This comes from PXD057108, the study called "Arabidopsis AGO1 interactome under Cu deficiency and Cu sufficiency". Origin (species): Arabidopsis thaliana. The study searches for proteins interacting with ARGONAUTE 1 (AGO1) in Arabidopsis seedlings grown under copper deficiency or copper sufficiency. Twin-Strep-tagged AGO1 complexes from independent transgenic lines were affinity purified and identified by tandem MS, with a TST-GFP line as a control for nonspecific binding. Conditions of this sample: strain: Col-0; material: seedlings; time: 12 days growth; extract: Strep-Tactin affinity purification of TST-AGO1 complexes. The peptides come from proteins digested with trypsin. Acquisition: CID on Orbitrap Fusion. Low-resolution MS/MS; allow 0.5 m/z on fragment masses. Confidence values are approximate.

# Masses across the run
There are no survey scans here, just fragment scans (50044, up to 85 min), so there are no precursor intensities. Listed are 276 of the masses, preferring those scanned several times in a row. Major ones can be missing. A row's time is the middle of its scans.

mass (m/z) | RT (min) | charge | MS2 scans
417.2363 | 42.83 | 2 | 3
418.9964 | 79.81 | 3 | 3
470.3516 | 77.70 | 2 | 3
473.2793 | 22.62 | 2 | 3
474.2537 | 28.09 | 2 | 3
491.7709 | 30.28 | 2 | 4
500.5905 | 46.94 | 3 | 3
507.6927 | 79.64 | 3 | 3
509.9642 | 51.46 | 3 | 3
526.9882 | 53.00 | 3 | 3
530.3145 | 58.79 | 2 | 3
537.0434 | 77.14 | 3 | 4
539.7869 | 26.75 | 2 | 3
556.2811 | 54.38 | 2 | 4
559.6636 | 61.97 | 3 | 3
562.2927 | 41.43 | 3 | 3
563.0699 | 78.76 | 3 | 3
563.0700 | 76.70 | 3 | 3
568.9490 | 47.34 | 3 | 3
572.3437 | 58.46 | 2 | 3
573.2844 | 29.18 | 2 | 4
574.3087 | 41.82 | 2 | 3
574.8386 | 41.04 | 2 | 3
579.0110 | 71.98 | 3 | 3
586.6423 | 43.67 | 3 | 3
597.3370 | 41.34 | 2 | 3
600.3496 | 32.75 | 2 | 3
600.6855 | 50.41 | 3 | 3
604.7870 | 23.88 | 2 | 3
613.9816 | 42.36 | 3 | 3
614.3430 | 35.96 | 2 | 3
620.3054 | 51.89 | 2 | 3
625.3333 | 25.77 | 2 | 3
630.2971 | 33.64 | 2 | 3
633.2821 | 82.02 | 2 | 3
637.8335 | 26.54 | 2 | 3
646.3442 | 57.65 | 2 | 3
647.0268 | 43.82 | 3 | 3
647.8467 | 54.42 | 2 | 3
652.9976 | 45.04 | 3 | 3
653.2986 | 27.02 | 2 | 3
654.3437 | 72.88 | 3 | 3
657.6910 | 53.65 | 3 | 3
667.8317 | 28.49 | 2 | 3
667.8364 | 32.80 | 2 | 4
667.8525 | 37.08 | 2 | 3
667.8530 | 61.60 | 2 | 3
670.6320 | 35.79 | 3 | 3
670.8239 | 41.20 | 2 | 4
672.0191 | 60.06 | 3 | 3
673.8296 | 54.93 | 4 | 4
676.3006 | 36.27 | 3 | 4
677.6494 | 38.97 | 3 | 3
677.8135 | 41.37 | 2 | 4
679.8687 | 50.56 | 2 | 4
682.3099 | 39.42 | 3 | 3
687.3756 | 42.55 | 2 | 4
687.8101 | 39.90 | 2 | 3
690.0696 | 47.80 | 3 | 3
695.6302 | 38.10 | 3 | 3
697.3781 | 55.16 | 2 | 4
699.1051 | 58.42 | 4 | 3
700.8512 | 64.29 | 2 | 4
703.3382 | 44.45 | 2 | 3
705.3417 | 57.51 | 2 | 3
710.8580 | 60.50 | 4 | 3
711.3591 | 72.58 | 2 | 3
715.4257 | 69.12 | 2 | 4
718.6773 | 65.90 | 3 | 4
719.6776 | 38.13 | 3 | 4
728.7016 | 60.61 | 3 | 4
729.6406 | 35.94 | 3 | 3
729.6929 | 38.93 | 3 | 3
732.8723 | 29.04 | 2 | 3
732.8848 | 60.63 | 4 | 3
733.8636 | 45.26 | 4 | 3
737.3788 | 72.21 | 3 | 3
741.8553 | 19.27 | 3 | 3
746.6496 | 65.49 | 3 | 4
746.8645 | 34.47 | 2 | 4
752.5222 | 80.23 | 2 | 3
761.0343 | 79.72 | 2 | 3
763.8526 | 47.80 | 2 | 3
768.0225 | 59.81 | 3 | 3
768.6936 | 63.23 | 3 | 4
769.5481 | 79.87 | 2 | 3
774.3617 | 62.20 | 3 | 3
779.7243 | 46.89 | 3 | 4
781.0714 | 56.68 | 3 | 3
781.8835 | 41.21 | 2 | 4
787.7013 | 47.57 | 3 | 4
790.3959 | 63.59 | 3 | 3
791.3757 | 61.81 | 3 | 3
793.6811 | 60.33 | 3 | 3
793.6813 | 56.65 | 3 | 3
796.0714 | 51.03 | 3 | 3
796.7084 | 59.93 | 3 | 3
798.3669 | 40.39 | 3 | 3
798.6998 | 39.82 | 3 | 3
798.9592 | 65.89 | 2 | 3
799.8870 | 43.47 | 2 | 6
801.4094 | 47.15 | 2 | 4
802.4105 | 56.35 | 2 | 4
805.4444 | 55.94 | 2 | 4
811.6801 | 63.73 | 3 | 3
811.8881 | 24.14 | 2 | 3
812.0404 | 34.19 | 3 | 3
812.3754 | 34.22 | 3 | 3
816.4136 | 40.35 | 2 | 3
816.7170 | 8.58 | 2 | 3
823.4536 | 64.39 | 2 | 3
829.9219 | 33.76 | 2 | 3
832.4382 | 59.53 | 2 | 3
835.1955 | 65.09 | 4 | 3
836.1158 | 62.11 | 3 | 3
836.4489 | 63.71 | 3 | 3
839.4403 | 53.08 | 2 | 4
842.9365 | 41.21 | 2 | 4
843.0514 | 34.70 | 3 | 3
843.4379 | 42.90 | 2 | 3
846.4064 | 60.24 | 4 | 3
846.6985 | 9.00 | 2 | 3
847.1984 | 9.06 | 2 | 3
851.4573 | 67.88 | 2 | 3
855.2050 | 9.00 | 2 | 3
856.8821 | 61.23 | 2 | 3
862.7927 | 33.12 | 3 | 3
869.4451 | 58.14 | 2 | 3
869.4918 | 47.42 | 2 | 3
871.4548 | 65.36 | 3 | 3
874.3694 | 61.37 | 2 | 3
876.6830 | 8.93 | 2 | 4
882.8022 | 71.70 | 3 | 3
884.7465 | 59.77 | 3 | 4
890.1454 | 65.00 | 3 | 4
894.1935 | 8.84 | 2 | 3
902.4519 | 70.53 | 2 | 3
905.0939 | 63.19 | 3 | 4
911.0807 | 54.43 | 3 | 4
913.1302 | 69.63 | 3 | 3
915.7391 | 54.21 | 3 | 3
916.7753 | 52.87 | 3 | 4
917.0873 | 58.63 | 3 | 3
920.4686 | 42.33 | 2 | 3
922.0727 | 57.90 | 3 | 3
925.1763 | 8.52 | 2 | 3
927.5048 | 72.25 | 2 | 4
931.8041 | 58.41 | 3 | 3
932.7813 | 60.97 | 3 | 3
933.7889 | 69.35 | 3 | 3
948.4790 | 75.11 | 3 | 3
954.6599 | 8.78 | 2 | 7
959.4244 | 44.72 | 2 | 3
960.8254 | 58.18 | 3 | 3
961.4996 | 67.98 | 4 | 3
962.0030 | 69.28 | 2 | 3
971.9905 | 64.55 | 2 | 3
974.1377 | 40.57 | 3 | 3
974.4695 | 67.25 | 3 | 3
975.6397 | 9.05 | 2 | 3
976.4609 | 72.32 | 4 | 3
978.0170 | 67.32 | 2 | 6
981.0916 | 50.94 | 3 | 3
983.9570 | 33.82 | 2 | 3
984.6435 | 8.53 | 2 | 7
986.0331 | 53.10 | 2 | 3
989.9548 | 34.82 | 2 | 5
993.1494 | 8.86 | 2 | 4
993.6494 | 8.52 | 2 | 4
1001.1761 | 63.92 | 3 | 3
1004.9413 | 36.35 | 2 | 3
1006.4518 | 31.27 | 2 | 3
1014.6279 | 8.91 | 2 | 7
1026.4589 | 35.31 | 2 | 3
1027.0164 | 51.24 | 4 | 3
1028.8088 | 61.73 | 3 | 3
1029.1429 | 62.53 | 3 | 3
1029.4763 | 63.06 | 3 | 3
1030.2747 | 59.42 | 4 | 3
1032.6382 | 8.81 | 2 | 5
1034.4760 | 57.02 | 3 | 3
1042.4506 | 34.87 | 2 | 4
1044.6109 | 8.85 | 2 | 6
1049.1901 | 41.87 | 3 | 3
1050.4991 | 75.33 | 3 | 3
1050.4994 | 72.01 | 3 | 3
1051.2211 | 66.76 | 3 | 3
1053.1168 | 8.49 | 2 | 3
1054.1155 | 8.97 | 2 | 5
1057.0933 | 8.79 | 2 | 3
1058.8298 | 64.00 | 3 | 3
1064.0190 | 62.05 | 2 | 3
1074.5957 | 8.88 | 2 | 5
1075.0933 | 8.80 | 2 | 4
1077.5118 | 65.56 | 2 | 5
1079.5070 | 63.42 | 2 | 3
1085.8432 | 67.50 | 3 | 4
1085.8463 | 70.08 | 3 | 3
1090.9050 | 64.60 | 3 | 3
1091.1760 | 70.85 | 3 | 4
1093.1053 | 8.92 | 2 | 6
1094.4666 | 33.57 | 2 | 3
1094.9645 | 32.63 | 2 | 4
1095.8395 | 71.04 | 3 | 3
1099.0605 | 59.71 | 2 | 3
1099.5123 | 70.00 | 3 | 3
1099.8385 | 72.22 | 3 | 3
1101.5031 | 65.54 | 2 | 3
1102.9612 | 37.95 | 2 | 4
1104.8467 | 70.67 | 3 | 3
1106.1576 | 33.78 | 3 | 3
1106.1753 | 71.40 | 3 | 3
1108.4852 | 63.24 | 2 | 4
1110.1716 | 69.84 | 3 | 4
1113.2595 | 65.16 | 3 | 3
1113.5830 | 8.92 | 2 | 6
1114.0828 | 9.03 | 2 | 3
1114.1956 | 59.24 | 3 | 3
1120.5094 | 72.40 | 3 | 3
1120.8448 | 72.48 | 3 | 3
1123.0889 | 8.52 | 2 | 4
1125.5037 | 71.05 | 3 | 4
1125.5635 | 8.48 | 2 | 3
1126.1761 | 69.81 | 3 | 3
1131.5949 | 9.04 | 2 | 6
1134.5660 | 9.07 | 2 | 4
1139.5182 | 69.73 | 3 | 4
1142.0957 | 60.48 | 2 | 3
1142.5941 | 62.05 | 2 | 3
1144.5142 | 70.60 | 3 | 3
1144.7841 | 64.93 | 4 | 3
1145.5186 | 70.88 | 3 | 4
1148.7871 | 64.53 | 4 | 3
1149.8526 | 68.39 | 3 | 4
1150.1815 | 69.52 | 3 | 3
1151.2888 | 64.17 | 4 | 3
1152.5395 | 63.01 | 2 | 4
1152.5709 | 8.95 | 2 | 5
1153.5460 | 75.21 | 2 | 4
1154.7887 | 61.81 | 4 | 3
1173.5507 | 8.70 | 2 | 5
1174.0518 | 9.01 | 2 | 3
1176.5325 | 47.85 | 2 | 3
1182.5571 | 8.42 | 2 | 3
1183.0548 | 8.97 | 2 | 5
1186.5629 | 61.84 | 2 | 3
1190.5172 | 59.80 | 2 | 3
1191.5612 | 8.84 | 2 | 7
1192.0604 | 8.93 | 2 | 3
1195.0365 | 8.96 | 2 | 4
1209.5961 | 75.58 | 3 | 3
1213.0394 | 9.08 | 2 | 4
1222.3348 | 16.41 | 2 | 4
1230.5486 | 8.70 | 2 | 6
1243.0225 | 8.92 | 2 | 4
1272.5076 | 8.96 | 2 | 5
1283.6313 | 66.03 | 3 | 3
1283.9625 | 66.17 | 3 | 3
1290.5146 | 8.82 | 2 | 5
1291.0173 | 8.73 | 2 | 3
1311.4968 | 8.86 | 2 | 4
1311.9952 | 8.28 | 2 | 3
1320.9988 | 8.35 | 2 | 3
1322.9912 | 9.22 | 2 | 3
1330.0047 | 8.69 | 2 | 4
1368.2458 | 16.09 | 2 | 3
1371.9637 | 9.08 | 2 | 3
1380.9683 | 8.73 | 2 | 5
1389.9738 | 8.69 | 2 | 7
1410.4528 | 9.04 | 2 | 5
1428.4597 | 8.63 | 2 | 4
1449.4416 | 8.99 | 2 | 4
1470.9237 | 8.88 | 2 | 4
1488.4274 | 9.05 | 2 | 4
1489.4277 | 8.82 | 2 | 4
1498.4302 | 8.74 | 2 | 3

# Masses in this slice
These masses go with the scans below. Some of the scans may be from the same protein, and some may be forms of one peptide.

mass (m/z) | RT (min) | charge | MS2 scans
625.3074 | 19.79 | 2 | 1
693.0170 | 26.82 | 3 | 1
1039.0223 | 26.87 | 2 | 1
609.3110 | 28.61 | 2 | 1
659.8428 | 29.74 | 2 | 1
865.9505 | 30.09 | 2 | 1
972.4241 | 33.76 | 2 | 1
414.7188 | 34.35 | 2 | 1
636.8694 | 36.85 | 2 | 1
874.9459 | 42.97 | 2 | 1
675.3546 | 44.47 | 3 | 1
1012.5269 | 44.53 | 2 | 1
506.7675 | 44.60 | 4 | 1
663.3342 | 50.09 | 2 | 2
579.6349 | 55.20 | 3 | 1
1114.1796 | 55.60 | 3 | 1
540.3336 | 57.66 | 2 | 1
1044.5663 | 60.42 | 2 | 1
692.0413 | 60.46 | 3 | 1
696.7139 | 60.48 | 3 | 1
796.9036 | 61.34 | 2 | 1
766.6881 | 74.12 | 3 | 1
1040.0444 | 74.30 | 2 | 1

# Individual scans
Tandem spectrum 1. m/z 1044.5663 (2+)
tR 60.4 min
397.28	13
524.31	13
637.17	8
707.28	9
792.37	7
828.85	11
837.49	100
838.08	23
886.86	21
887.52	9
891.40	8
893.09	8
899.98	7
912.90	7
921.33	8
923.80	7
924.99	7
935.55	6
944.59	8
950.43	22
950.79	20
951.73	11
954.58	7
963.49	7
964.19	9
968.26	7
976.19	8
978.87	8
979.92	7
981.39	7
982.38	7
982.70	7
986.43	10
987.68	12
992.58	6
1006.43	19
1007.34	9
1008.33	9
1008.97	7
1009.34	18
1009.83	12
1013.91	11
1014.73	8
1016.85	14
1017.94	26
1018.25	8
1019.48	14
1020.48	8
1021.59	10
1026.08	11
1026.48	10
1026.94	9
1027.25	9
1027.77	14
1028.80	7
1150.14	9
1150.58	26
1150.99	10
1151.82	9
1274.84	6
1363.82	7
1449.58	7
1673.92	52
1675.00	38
Interpretation: TLTVPVNNVISPSYEEVVK
Chance of being right: 90%
Source protein: hypothetical protein (AT9943_LOCUS18035, A0A7G2F4B1)
Ion assignments:
y8: 950.43
y10: 1150.58
y12: 1363.82
y15: 1673.92
y15²⁺: 837.49
y9-H2O: 1019.48
b4-H2O: 397.28
b7-H2O: 707.28
y9-H2O 13C: 1020.48
y15 13C: 1675.00

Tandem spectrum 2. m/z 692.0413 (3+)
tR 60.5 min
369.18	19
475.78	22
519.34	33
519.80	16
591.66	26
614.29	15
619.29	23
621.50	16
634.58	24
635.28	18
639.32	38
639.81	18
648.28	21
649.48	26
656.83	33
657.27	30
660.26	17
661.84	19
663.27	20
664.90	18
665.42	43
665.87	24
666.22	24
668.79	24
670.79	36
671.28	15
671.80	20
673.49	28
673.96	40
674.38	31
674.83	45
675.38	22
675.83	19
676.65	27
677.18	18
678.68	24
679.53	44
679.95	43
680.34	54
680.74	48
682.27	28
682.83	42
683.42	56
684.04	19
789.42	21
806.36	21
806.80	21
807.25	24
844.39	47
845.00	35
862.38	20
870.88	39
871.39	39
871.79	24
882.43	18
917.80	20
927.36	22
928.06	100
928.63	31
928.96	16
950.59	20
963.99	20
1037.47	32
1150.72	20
Interpretation: SVTVPINNVISPSYEEVVK
Chance of being right: 90%
Source protein: a variant or close relative of hypothetical protein (AT9943_LOCUS18035, A0A7G2F4B1)
Ion assignments:
y8: 950.59
y8²⁺: 475.78
y9: 1037.47
y10: 1150.72
y12²⁺: 682.83
y15²⁺: 844.39
b4-H2O: 369.18
y9²⁺ or b10²⁺: 519.34

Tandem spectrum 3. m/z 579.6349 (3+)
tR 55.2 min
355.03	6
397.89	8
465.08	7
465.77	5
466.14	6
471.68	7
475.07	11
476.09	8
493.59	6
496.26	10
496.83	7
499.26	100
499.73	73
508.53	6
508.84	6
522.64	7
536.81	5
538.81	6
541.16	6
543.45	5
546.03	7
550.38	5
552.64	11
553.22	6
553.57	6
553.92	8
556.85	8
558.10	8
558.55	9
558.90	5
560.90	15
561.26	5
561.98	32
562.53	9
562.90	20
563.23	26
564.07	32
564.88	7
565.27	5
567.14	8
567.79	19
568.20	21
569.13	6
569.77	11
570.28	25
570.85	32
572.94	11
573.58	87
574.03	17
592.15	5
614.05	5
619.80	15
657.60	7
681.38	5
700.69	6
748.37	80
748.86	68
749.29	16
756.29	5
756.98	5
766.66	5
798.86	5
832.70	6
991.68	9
Interpretation: QLPC[Carbamidomethyl]SLEDLYKGVSK
Chance of being right: 90%
Source protein: hypothetical protein (AT9943_LOCUS18035, A0A7G2F4B1)
Ion assignments:
y7²⁺: 397.89
y11²⁺: 619.80
y13²⁺: 748.37
y13³⁺: 499.73
b4: 499.26
b5-H2O: 568.20
prec-H2O³⁺: 573.58
b5-H2O 13C: 569.13

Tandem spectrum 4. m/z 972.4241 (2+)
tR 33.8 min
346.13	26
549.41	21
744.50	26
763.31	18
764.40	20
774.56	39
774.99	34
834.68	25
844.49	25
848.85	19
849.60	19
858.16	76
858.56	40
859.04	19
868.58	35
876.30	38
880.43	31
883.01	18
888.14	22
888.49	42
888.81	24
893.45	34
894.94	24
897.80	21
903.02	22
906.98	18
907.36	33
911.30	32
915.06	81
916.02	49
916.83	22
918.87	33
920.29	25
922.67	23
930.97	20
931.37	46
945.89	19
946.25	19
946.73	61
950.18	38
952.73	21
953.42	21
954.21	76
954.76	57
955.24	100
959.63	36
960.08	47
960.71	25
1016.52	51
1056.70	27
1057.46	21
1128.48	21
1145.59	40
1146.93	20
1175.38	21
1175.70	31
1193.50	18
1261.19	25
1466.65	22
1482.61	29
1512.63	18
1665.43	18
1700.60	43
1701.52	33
Interpretation: NAFESSYEQNGNGNSTPK
Chance of being right: 99%
Source protein: Calmodulin-interacting protein 111 (CIP111, Q9LET7)
Ion assignments:
y8: 774.56
y9: 888.49
y10: 1016.52
y11: 1145.59
y14: 1482.61
b5: 549.41
b14: 1512.63
b16: 1700.60
y11-NH3: 1128.48
b16 13C: 1701.52

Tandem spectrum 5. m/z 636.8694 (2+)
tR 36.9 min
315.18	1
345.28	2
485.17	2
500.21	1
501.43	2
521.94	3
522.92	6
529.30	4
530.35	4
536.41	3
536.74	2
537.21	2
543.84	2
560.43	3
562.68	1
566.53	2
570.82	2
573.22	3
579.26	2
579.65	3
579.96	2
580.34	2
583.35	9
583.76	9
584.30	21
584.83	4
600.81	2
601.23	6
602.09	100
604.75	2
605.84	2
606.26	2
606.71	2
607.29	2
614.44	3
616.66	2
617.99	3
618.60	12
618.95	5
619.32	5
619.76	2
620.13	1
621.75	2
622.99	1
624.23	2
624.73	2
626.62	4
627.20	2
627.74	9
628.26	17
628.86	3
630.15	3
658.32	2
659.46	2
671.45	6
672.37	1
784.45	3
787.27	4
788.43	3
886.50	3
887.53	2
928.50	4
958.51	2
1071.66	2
Interpretation: NSLSSLGLRPTK
Chance of being right: 99%
Source protein: Calmodulin-interacting protein 111 (CIP111, Q9LET7)
Ion assignments:
y3: 345.28
y5: 614.44
y6: 671.45
y7: 784.45
y9: 958.51
y10: 1071.66
y10²⁺: 536.41
y11²⁺: 579.96
b6: 602.09
b9: 928.50
b6-H2O: 584.30
prec-H2O²⁺: 627.74
y6 13C: 672.37

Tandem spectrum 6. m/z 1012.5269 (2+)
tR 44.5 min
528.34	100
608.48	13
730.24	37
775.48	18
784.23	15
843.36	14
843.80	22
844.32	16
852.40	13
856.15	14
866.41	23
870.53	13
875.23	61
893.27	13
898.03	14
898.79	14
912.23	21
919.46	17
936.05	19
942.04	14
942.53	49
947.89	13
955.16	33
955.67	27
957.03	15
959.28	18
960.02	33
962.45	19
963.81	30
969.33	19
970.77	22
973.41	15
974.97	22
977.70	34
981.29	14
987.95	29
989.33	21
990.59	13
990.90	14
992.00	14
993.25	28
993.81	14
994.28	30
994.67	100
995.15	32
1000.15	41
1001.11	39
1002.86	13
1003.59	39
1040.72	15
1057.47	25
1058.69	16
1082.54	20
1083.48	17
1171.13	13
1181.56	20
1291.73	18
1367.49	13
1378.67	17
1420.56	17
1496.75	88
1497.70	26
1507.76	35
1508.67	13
Interpretation: FKQISEAYDVLSDPQKR
Chance of being right: 99%
Source protein: hypothetical protein (AT9943_LOCUS18035, A0A7G2F4B1)
Ion assignments:
y4: 528.34
y6: 730.24
y7: 843.36
y8: 942.53
y9: 1057.47
y11: 1291.73
y13: 1507.76
y15²⁺: 875.23
b9: 1082.54
b10: 1181.56
b13: 1496.75
prec-H2O²⁺: 1003.59
b9 13C: 1083.48
b13 13C: 1497.70
y13 13C: 1508.67

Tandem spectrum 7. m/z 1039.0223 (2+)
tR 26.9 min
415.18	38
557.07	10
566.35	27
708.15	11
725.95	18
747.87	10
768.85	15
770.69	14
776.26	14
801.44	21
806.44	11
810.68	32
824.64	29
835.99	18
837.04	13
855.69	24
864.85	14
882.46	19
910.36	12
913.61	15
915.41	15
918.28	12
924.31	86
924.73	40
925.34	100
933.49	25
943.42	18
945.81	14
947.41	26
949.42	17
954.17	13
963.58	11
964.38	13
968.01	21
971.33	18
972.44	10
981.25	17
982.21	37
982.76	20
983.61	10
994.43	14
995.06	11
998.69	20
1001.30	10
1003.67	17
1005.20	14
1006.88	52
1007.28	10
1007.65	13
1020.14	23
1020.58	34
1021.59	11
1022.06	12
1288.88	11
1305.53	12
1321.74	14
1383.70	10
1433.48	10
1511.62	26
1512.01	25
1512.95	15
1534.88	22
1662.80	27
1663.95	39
Interpretation: LVHTDPQREEEVTQPGNK
Chance of being right: 99%
Source protein: Calmodulin-interacting protein 111 (CIP111, Q9LET7)
Ion assignments:
y4: 415.18
y9: 1001.30
y13: 1511.62
y17²⁺: 982.21
b5: 566.35
b8: 947.41
b13: 1534.88
b14: 1662.80

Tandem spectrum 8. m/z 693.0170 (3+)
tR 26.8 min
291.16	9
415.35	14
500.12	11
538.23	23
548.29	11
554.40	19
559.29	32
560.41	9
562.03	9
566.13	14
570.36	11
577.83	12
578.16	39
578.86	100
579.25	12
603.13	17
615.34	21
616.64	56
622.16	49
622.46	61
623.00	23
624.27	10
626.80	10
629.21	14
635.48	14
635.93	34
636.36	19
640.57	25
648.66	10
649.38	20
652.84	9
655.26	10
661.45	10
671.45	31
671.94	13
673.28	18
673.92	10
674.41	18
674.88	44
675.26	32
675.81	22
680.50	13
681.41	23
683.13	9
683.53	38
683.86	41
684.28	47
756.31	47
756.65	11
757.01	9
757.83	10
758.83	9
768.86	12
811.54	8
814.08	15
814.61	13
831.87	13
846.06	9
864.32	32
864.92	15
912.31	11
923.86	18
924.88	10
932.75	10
Interpretation: LVHTDPQREEEVTQPGNK
Chance of being right: 90%
Source protein: Calmodulin-interacting protein 111 (CIP111, Q9LET7)
Ion assignments:
y4: 415.35
y13²⁺: 756.31
y14²⁺: 814.08
y15²⁺: 864.32
y16³⁺: 622.46
b14²⁺: 831.87
b5-H2O: 548.29
y10²⁺ or b5: 566.13

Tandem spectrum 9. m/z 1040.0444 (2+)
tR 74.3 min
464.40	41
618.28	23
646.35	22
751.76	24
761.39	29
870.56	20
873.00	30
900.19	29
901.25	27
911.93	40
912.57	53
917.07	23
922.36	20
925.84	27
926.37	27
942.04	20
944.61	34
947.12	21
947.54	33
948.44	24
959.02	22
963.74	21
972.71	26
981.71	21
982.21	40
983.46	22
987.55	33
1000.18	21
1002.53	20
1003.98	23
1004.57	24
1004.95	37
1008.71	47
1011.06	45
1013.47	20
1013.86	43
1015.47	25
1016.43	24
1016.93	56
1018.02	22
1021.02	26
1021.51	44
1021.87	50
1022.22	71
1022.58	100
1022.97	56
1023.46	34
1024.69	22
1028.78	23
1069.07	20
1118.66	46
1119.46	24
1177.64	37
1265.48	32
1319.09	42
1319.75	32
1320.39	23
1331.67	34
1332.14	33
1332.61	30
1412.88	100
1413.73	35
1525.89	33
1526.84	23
Interpretation: ANAPSIIFFDEIDSLASIR
Chance of being right: 99%
Source protein: Calmodulin-interacting protein 111 (CIP111, Q9LET7)
Ion assignments:
y6: 646.35
y7: 761.39
y10: 1118.66
y11: 1265.48
y12: 1412.88
y13: 1525.89
y17²⁺: 947.54
y18²⁺: 1004.95
y10 13C: 1119.46
y12 13C: 1413.73
y13 13C: 1526.84

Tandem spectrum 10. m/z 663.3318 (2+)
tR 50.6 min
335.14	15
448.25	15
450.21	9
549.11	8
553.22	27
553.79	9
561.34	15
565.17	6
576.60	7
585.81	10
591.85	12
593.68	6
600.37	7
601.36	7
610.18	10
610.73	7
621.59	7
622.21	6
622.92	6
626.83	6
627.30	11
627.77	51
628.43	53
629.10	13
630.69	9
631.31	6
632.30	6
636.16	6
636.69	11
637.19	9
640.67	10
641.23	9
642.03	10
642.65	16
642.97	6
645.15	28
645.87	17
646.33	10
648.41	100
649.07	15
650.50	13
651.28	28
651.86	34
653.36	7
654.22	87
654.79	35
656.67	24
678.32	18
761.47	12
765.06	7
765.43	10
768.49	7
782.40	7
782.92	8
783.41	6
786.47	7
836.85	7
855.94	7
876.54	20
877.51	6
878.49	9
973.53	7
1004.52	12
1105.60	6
Interpretation: GYTGADISLIC[Carbamidomethyl]R
Chance of being right: 99%
Source protein: Calmodulin-interacting protein 111 (CIP111, Q9LET7)
Ion assignments:
y2: 335.14
y3: 448.25
y4: 561.34
y5: 648.41
y6: 761.47
y7: 876.54
y9: 1004.52
y10: 1105.60
y10²⁺: 553.22
b5: 450.21
b6: 565.17
b7: 678.32
b8: 765.43
b9: 878.49
y5-NH3: 631.31
b10-H2O: 973.53
prec-H2O²⁺: 654.22
y7 13C: 877.51

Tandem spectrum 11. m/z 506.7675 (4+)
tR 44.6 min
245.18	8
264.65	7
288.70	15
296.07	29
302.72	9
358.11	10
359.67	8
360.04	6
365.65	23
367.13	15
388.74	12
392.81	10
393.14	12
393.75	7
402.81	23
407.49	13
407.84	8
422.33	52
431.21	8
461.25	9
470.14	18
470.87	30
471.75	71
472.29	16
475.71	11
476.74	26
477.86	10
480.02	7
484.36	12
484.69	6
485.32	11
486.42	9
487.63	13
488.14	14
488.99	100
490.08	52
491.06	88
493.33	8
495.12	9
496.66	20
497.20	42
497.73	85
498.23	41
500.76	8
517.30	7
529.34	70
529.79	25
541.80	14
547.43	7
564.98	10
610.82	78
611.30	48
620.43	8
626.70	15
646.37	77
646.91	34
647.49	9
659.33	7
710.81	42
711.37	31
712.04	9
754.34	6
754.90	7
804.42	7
Interpretation: FKQISEAYDVLSDPQKR
Chance of being right: 99%
Source protein: hypothetical protein (AT9943_LOCUS18035, A0A7G2F4B1)
Ion assignments:
y3: 431.21
y4²⁺: 264.65
y7²⁺: 422.33
y8²⁺: 471.75
y9²⁺: 529.34
y10²⁺: 610.82
y10³⁺: 407.84
y11²⁺: 646.37
y12²⁺: 710.81
y13²⁺: 754.34
b4: 517.30
b5²⁺: 302.72
b7: 804.42
b7²⁺: 402.81
b8²⁺: 484.36
b9²⁺: 541.80

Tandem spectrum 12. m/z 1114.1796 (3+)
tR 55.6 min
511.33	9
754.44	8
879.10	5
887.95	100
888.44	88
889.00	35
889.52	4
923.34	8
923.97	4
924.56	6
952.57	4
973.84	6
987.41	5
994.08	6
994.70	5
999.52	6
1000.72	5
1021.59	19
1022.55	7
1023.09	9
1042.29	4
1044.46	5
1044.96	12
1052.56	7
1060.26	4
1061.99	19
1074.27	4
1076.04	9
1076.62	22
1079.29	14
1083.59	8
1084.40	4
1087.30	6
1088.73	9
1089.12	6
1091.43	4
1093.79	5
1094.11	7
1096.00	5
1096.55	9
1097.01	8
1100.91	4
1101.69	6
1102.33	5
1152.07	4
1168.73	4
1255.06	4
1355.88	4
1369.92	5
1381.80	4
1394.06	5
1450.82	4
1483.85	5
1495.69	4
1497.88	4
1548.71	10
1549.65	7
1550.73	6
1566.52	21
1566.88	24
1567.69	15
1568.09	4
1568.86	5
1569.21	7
Interpretation: AIYEQYGEEGLNQAPPPGAGGGYPGGSDAGASFR
Chance of being right: 90%
Source protein: hypothetical protein (AT9943_LOCUS18035, A0A7G2F4B1)
Ion assignments:
y11: 1021.59
y11²⁺: 511.33
y15: 1355.88
y17: 1483.85
y20²⁺: 887.95
y21²⁺: 923.34
y23²⁺: 1044.96
b9: 1083.59
b13: 1495.69
b14: 1566.88
b22²⁺: 1079.29
b14-H2O: 1548.71
y11 13C: 1022.55
b9 13C: 1084.40
b14-H2O 13C: 1549.65
b14 13C: 1567.69

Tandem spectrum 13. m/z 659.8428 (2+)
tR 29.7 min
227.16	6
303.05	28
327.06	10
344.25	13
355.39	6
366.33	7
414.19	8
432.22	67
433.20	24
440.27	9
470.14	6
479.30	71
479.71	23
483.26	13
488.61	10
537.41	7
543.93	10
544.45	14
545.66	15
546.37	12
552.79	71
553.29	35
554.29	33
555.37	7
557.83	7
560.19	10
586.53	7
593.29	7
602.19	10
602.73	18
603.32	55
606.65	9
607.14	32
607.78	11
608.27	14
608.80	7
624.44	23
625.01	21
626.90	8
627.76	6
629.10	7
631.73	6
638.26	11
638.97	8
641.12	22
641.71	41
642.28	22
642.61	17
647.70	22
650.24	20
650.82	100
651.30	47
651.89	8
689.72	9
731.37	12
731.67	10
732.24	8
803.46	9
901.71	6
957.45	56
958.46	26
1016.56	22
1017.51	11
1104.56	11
Interpretation: ITFPEKGNEQR
Chance of being right: 99%
Source protein: a variant or close relative of hypothetical protein (AT9943_LOCUS18035, A0A7G2F4B1)
Ion assignments:
y2: 303.05
y3: 432.22
y4: 546.37
y5: 603.32
y6: 731.37
y6²⁺: 366.33
y8: 957.45
y8²⁺: 479.30
y9: 1104.56
y9²⁺: 552.79
b9: 1016.56
y3-H2O: 414.19
b3-H2O: 344.25
prec-H2O²⁺: 650.82
y3 13C: 433.20
y8 13C: 958.46
b9 13C: 1017.51

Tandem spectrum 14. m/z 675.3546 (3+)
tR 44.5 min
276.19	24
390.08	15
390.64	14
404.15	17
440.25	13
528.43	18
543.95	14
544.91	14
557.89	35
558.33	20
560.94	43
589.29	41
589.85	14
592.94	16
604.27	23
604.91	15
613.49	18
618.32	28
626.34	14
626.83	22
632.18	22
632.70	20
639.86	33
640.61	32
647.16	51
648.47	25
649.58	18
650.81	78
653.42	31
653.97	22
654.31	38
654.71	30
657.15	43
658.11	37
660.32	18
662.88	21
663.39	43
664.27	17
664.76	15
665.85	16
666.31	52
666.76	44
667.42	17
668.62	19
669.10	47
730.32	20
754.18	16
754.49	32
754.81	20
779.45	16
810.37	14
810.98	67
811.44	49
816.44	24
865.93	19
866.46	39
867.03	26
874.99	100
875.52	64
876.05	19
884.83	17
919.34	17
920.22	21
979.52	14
The same neutral mass as scan 6, at another charge and at about the same time. The peaks in common include that scan's y4, y6 and y15²⁺.
Interpretation: FKQISEAYDVLSDPQKR
Chance of being right: 90%
Source protein: hypothetical protein (AT9943_LOCUS18035, A0A7G2F4B1)
Ion assignments:
y4: 528.43
y6: 730.32
y13²⁺: 754.49
y14²⁺: 810.98
y15²⁺: 874.99
b2: 276.19
b3: 404.15
b5: 604.27
y5-NH3 or y16³⁺: 626.34

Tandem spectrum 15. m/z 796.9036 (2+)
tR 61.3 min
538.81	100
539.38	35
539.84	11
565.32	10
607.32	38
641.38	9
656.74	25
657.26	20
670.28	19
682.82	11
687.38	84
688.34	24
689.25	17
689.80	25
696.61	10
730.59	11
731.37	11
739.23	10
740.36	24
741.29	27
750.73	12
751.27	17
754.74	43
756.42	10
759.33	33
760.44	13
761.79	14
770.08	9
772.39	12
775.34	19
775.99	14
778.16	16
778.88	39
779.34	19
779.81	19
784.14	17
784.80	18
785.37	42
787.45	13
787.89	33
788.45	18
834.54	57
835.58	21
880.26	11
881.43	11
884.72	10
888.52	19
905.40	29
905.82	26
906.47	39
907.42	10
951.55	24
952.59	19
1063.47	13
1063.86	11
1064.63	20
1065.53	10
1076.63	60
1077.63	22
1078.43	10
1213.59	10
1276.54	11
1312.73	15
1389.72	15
Interpretation: SIEEASAAFPC[Carbamidomethyl]LLGK
Chance of being right: 99%
Source protein: Calmodulin-interacting protein 111 (CIP111, Q9LET7)
Ion assignments:
y6: 687.38
y7: 834.54
y8: 905.40
y10: 1063.47
b8: 759.33
b9: 906.47
b12: 1276.54
b13: 1389.72
b7-H2O: 670.28
b8-H2O: 741.29
y8-NH3 or b9-H2O: 888.52
prec-H2O²⁺: 787.89
b8 13C: 760.44
y7 13C: 835.58
b9 13C: 907.42

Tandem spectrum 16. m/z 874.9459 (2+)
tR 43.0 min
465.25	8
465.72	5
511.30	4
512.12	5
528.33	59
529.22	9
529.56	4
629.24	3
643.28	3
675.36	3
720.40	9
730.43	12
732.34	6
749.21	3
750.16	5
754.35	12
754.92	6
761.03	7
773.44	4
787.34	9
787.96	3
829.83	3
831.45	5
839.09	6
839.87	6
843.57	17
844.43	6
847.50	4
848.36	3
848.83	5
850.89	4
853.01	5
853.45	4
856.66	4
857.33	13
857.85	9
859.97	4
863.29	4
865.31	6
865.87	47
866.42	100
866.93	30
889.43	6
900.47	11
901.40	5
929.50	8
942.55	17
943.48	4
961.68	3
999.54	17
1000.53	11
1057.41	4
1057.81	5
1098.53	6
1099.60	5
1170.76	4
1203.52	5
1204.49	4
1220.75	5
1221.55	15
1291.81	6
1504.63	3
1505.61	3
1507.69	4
Relative to scan 6, the neutral mass is about 275.16 Da lighter. Shared peaks include scan 6's y4, y6, y7, y8, y11 and y13. Shifted by that mass: that scan's b13 to 1221.55 (b11 here).
Interpretation: QISEAYDVLSDPQKR
Chance of being right: 99%
Source protein: hypothetical protein (AT9943_LOCUS18035, A0A7G2F4B1)
Ion assignments:
y4: 528.33
y5: 643.28
y6: 730.43
y7: 843.57
y8: 942.55
y10: 1220.75
y11: 1291.81
y13: 1507.69
y13²⁺: 754.35
b5: 529.22
b11: 1221.55
b6-NH3: 675.36
b8-NH3: 889.43
prec-H2O²⁺: 866.42
y7 13C: 844.43
y8 13C: 943.48

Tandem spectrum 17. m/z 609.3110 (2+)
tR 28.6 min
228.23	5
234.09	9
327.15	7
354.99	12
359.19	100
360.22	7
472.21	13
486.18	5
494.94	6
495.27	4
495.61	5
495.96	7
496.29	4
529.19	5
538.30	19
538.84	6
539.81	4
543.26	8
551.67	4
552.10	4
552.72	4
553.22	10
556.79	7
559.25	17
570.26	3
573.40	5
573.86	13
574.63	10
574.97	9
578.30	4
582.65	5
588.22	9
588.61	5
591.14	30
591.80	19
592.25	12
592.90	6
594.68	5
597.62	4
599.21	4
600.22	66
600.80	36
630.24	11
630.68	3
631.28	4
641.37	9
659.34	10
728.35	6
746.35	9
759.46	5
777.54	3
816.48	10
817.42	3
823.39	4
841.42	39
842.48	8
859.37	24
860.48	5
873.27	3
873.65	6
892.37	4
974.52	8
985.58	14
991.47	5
Interpretation: AATTGGEASIPSR
Chance of being right: 99%
Source protein: hypothetical protein (AT9943_LOCUS18035, A0A7G2F4B1)
Ion assignments:
y3: 359.19
y4: 472.21
y5: 559.25
y6: 630.24
y7: 759.46
y8: 816.48
y10: 974.52
y11²⁺: 538.30
y12²⁺: 573.86
b7: 588.22
b8: 659.34
b9: 746.35
b10: 859.37
b4-H2O: 327.15
b7-H2O: 570.26
b9-H2O: 728.35
b10-H2O: 841.42
prec-H2O²⁺: 600.22
y3 13C: 360.22
y8 13C: 817.42
b10-H2O 13C: 842.48
b10 13C: 860.48

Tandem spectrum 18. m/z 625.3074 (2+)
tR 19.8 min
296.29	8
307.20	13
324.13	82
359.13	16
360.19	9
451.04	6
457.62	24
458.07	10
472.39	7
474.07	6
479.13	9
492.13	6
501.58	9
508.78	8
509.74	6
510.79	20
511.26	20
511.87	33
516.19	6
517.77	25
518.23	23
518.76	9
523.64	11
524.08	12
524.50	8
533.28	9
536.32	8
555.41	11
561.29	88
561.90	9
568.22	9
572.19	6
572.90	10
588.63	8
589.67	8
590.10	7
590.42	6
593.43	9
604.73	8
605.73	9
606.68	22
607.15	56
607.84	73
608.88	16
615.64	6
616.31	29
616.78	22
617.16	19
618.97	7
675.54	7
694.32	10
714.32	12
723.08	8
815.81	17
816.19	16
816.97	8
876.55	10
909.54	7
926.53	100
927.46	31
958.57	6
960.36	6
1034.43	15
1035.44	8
Interpretation: WHPDKNPNNK
Chance of being right: 25%
Source protein: hypothetical protein (AT9943_LOCUS18035, A0A7G2F4B1), if the peptide is right
Ion assignments:
y4: 472.39
y6: 714.32
y8: 926.53
b2: 324.13
b4: 536.32
y8-NH3: 909.54
b4-H2O: 518.23
a2: 296.29
prec-H2O²⁺: 616.31
y8 13C: 927.46

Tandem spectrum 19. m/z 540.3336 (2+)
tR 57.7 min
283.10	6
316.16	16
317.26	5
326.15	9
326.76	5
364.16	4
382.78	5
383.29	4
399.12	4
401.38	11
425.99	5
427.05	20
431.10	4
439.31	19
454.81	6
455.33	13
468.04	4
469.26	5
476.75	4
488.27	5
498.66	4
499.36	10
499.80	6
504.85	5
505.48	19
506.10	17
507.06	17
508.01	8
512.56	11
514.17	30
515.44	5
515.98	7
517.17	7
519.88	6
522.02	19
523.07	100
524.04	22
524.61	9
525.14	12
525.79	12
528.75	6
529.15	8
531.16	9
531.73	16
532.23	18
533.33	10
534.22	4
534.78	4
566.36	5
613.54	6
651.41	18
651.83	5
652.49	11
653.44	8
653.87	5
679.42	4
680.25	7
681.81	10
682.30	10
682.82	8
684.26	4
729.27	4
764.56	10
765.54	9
Interpretation: SDILHIILR
Chance of being right: 99%
Source protein: Calmodulin-interacting protein 111 (CIP111, Q9LET7)
Ion assignments:
y3: 401.38
y4: 514.17
y5: 651.41
y6: 764.56
y7²⁺: 439.31
b3: 316.16
b5: 566.36
b6: 679.42

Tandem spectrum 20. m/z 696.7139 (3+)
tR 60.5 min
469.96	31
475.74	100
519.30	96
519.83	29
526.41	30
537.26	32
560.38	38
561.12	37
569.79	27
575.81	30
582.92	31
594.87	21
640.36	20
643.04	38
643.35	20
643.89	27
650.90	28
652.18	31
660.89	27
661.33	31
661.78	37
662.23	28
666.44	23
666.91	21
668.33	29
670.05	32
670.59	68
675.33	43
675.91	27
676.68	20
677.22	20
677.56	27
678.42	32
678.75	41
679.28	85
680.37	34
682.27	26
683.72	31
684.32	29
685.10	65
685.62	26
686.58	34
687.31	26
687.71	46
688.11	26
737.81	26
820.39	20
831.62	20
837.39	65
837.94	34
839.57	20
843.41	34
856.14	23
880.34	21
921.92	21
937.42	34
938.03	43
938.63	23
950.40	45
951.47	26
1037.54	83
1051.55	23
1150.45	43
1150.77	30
Same neutral mass as scan 1, in a different charge state and at about the same time. Recurring here: scan 1's y8, y10 and y15²⁺.
Interpretation: TLTVPVNNVISPSYEEVVK
Chance of being right: 90%
Source protein: hypothetical protein (AT9943_LOCUS18035, A0A7G2F4B1)
Ion assignments:
y8: 950.40
y9: 1037.54
y9²⁺: 519.30
y10: 1150.45
y10²⁺: 575.81
y12²⁺: 682.27
y15²⁺: 837.39
y17²⁺: 937.42
b9²⁺: 469.96
b10: 1051.55
b10²⁺: 526.41
b11²⁺: 569.79
b13²⁺: 661.78
b17²⁺: 921.92
y8 13C: 951.47

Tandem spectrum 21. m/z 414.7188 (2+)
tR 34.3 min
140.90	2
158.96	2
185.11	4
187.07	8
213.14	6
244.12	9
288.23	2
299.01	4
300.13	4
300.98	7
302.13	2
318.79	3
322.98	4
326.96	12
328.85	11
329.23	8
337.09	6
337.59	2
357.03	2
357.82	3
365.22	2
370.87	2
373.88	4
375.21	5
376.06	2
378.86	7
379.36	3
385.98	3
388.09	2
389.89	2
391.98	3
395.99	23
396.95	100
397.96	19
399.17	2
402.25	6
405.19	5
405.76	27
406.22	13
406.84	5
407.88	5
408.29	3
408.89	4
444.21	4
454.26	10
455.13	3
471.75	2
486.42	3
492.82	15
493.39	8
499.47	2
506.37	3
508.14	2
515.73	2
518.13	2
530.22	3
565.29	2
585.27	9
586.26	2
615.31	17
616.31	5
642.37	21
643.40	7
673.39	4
Interpretation: GEGMPIPK
Chance of being right: 99%
Source protein: hypothetical protein (AT9943_LOCUS18035, A0A7G2F4B1)
Ion assignments:
y4: 454.26
y6: 642.37
b2: 187.07
b4: 375.21
b4-H2O: 357.03
a5: 444.21
b3 or y2: 244.12
b6 or y5: 585.27
prec-H2O²⁺: 405.76
y4 13C: 455.13
y6 13C: 643.40

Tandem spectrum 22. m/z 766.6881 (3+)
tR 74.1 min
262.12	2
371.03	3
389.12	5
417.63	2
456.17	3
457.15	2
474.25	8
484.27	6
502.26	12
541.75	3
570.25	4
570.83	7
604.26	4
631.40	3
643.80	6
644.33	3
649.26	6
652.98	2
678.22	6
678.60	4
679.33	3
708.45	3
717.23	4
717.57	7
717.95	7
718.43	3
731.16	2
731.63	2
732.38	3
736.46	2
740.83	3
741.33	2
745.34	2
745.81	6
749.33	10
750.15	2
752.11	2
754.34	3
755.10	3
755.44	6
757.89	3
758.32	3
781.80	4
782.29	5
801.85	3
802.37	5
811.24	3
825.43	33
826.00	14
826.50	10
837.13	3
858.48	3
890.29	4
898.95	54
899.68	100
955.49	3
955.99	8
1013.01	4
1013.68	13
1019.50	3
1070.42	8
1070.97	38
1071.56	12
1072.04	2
Interpretation: SADDIFSEFFGFTRPFGDSR
Chance of being right: 99%
Source protein: a variant or close relative of hypothetical protein (AT9943_LOCUS18035, A0A7G2F4B1)
Ion assignments:
y2: 262.12
y6: 678.22
y10²⁺: 570.25
y11²⁺: 643.80
y14²⁺: 825.43
y15²⁺: 898.95
y16²⁺: 955.49
y17²⁺: 1013.01
y18²⁺: 1070.97
b4: 389.12
b5: 502.26
b6: 649.26

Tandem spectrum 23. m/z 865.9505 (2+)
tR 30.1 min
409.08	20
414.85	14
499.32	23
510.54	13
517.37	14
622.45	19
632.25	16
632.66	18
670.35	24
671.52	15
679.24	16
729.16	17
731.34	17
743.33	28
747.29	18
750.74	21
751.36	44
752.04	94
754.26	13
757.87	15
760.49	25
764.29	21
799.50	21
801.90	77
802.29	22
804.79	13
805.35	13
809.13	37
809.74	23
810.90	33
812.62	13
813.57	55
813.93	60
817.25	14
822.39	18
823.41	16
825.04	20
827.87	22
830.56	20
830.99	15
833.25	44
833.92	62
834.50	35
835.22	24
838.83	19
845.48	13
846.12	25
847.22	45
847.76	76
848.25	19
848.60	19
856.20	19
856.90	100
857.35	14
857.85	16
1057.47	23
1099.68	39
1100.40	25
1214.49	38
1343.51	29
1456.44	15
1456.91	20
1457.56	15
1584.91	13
Interpretation: VLEVDRSANDDELKK
Chance of being right: 98%
Source protein: hypothetical protein (AT9943_LOCUS18035, A0A7G2F4B1)
Ion assignments:
y4: 517.37
y5: 632.25
y6: 747.29
y9²⁺: 510.54
b7: 799.50
b10: 1099.68
b11: 1214.49
b12: 1343.51
b14: 1584.91
y4-H2O: 499.32
prec-H2O²⁺: 856.90

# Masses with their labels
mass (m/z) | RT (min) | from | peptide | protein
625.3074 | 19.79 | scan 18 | WHPDKNPNNK (only a guess) | hypothetical protein (A0A7G2F4B1), if the peptide is right
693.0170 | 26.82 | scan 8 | LVHTDPQREEEVTQPGNK | CIP111
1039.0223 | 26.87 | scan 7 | LVHTDPQREEEVTQPGNK | CIP111
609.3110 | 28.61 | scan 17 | AATTGGEASIPSR | hypothetical protein (A0A7G2F4B1)
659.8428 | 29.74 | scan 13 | ITFPEKGNEQR | a variant or close relative of hypothetical protein (A0A7G2F4B1)
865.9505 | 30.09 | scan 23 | VLEVDRSANDDELKK | hypothetical protein (A0A7G2F4B1)
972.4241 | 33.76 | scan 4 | NAFESSYEQNGNGNSTPK | CIP111
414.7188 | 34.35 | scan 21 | GEGMPIPK | hypothetical protein (A0A7G2F4B1)
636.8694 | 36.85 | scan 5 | NSLSSLGLRPTK | CIP111
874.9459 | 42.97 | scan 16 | QISEAYDVLSDPQKR | hypothetical protein (A0A7G2F4B1)
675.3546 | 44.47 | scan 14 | FKQISEAYDVLSDPQKR | hypothetical protein (A0A7G2F4B1)
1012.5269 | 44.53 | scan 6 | FKQISEAYDVLSDPQKR | hypothetical protein (A0A7G2F4B1)
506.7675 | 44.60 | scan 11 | FKQISEAYDVLSDPQKR | hypothetical protein (A0A7G2F4B1)
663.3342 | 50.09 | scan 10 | GYTGADISLIC[Carbamidomethyl]R | CIP111
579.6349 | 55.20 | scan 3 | QLPC[Carbamidomethyl]SLEDLYKGVSK | hypothetical protein (A0A7G2F4B1)
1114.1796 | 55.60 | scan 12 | AIYEQYGEEGLNQAPPPGAGGGYPGGSDAGASFR | hypothetical protein (A0A7G2F4B1)
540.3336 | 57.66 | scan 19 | SDILHIILR | CIP111
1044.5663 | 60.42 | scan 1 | TLTVPVNNVISPSYEEVVK | hypothetical protein (A0A7G2F4B1)
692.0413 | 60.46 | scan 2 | SVTVPINNVISPSYEEVVK | a variant or close relative of hypothetical protein (A0A7G2F4B1)
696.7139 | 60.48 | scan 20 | TLTVPVNNVISPSYEEVVK | hypothetical protein (A0A7G2F4B1)
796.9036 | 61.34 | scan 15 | SIEEASAAFPC[Carbamidomethyl]LLGK | CIP111
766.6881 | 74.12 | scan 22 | SADDIFSEFFGFTRPFGDSR | a variant or close relative of hypothetical protein (A0A7G2F4B1)
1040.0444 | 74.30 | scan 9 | ANAPSIIFFDEIDSLASIR | CIP111

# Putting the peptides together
- Scans 1, 2, 3, 6, 11, 12, 13, 14, 16, 17, 20, 21, 22 and 23: 11 peptides of hypothetical protein (AT9943_LOCUS18035, A0A7G2F4B1) or of its close relatives. Scan 18 may belong here too.
- Scans 4, 5, 7, 8, 9, 10, 15 and 19: 7 peptides of Calmodulin-interacting protein 111 (CIP111, Q9LET7). These scans cover residues 46-60, 224-241, 408-419, 558-566, 815-833, 927-938 and 984-1001 of its 1022 residues.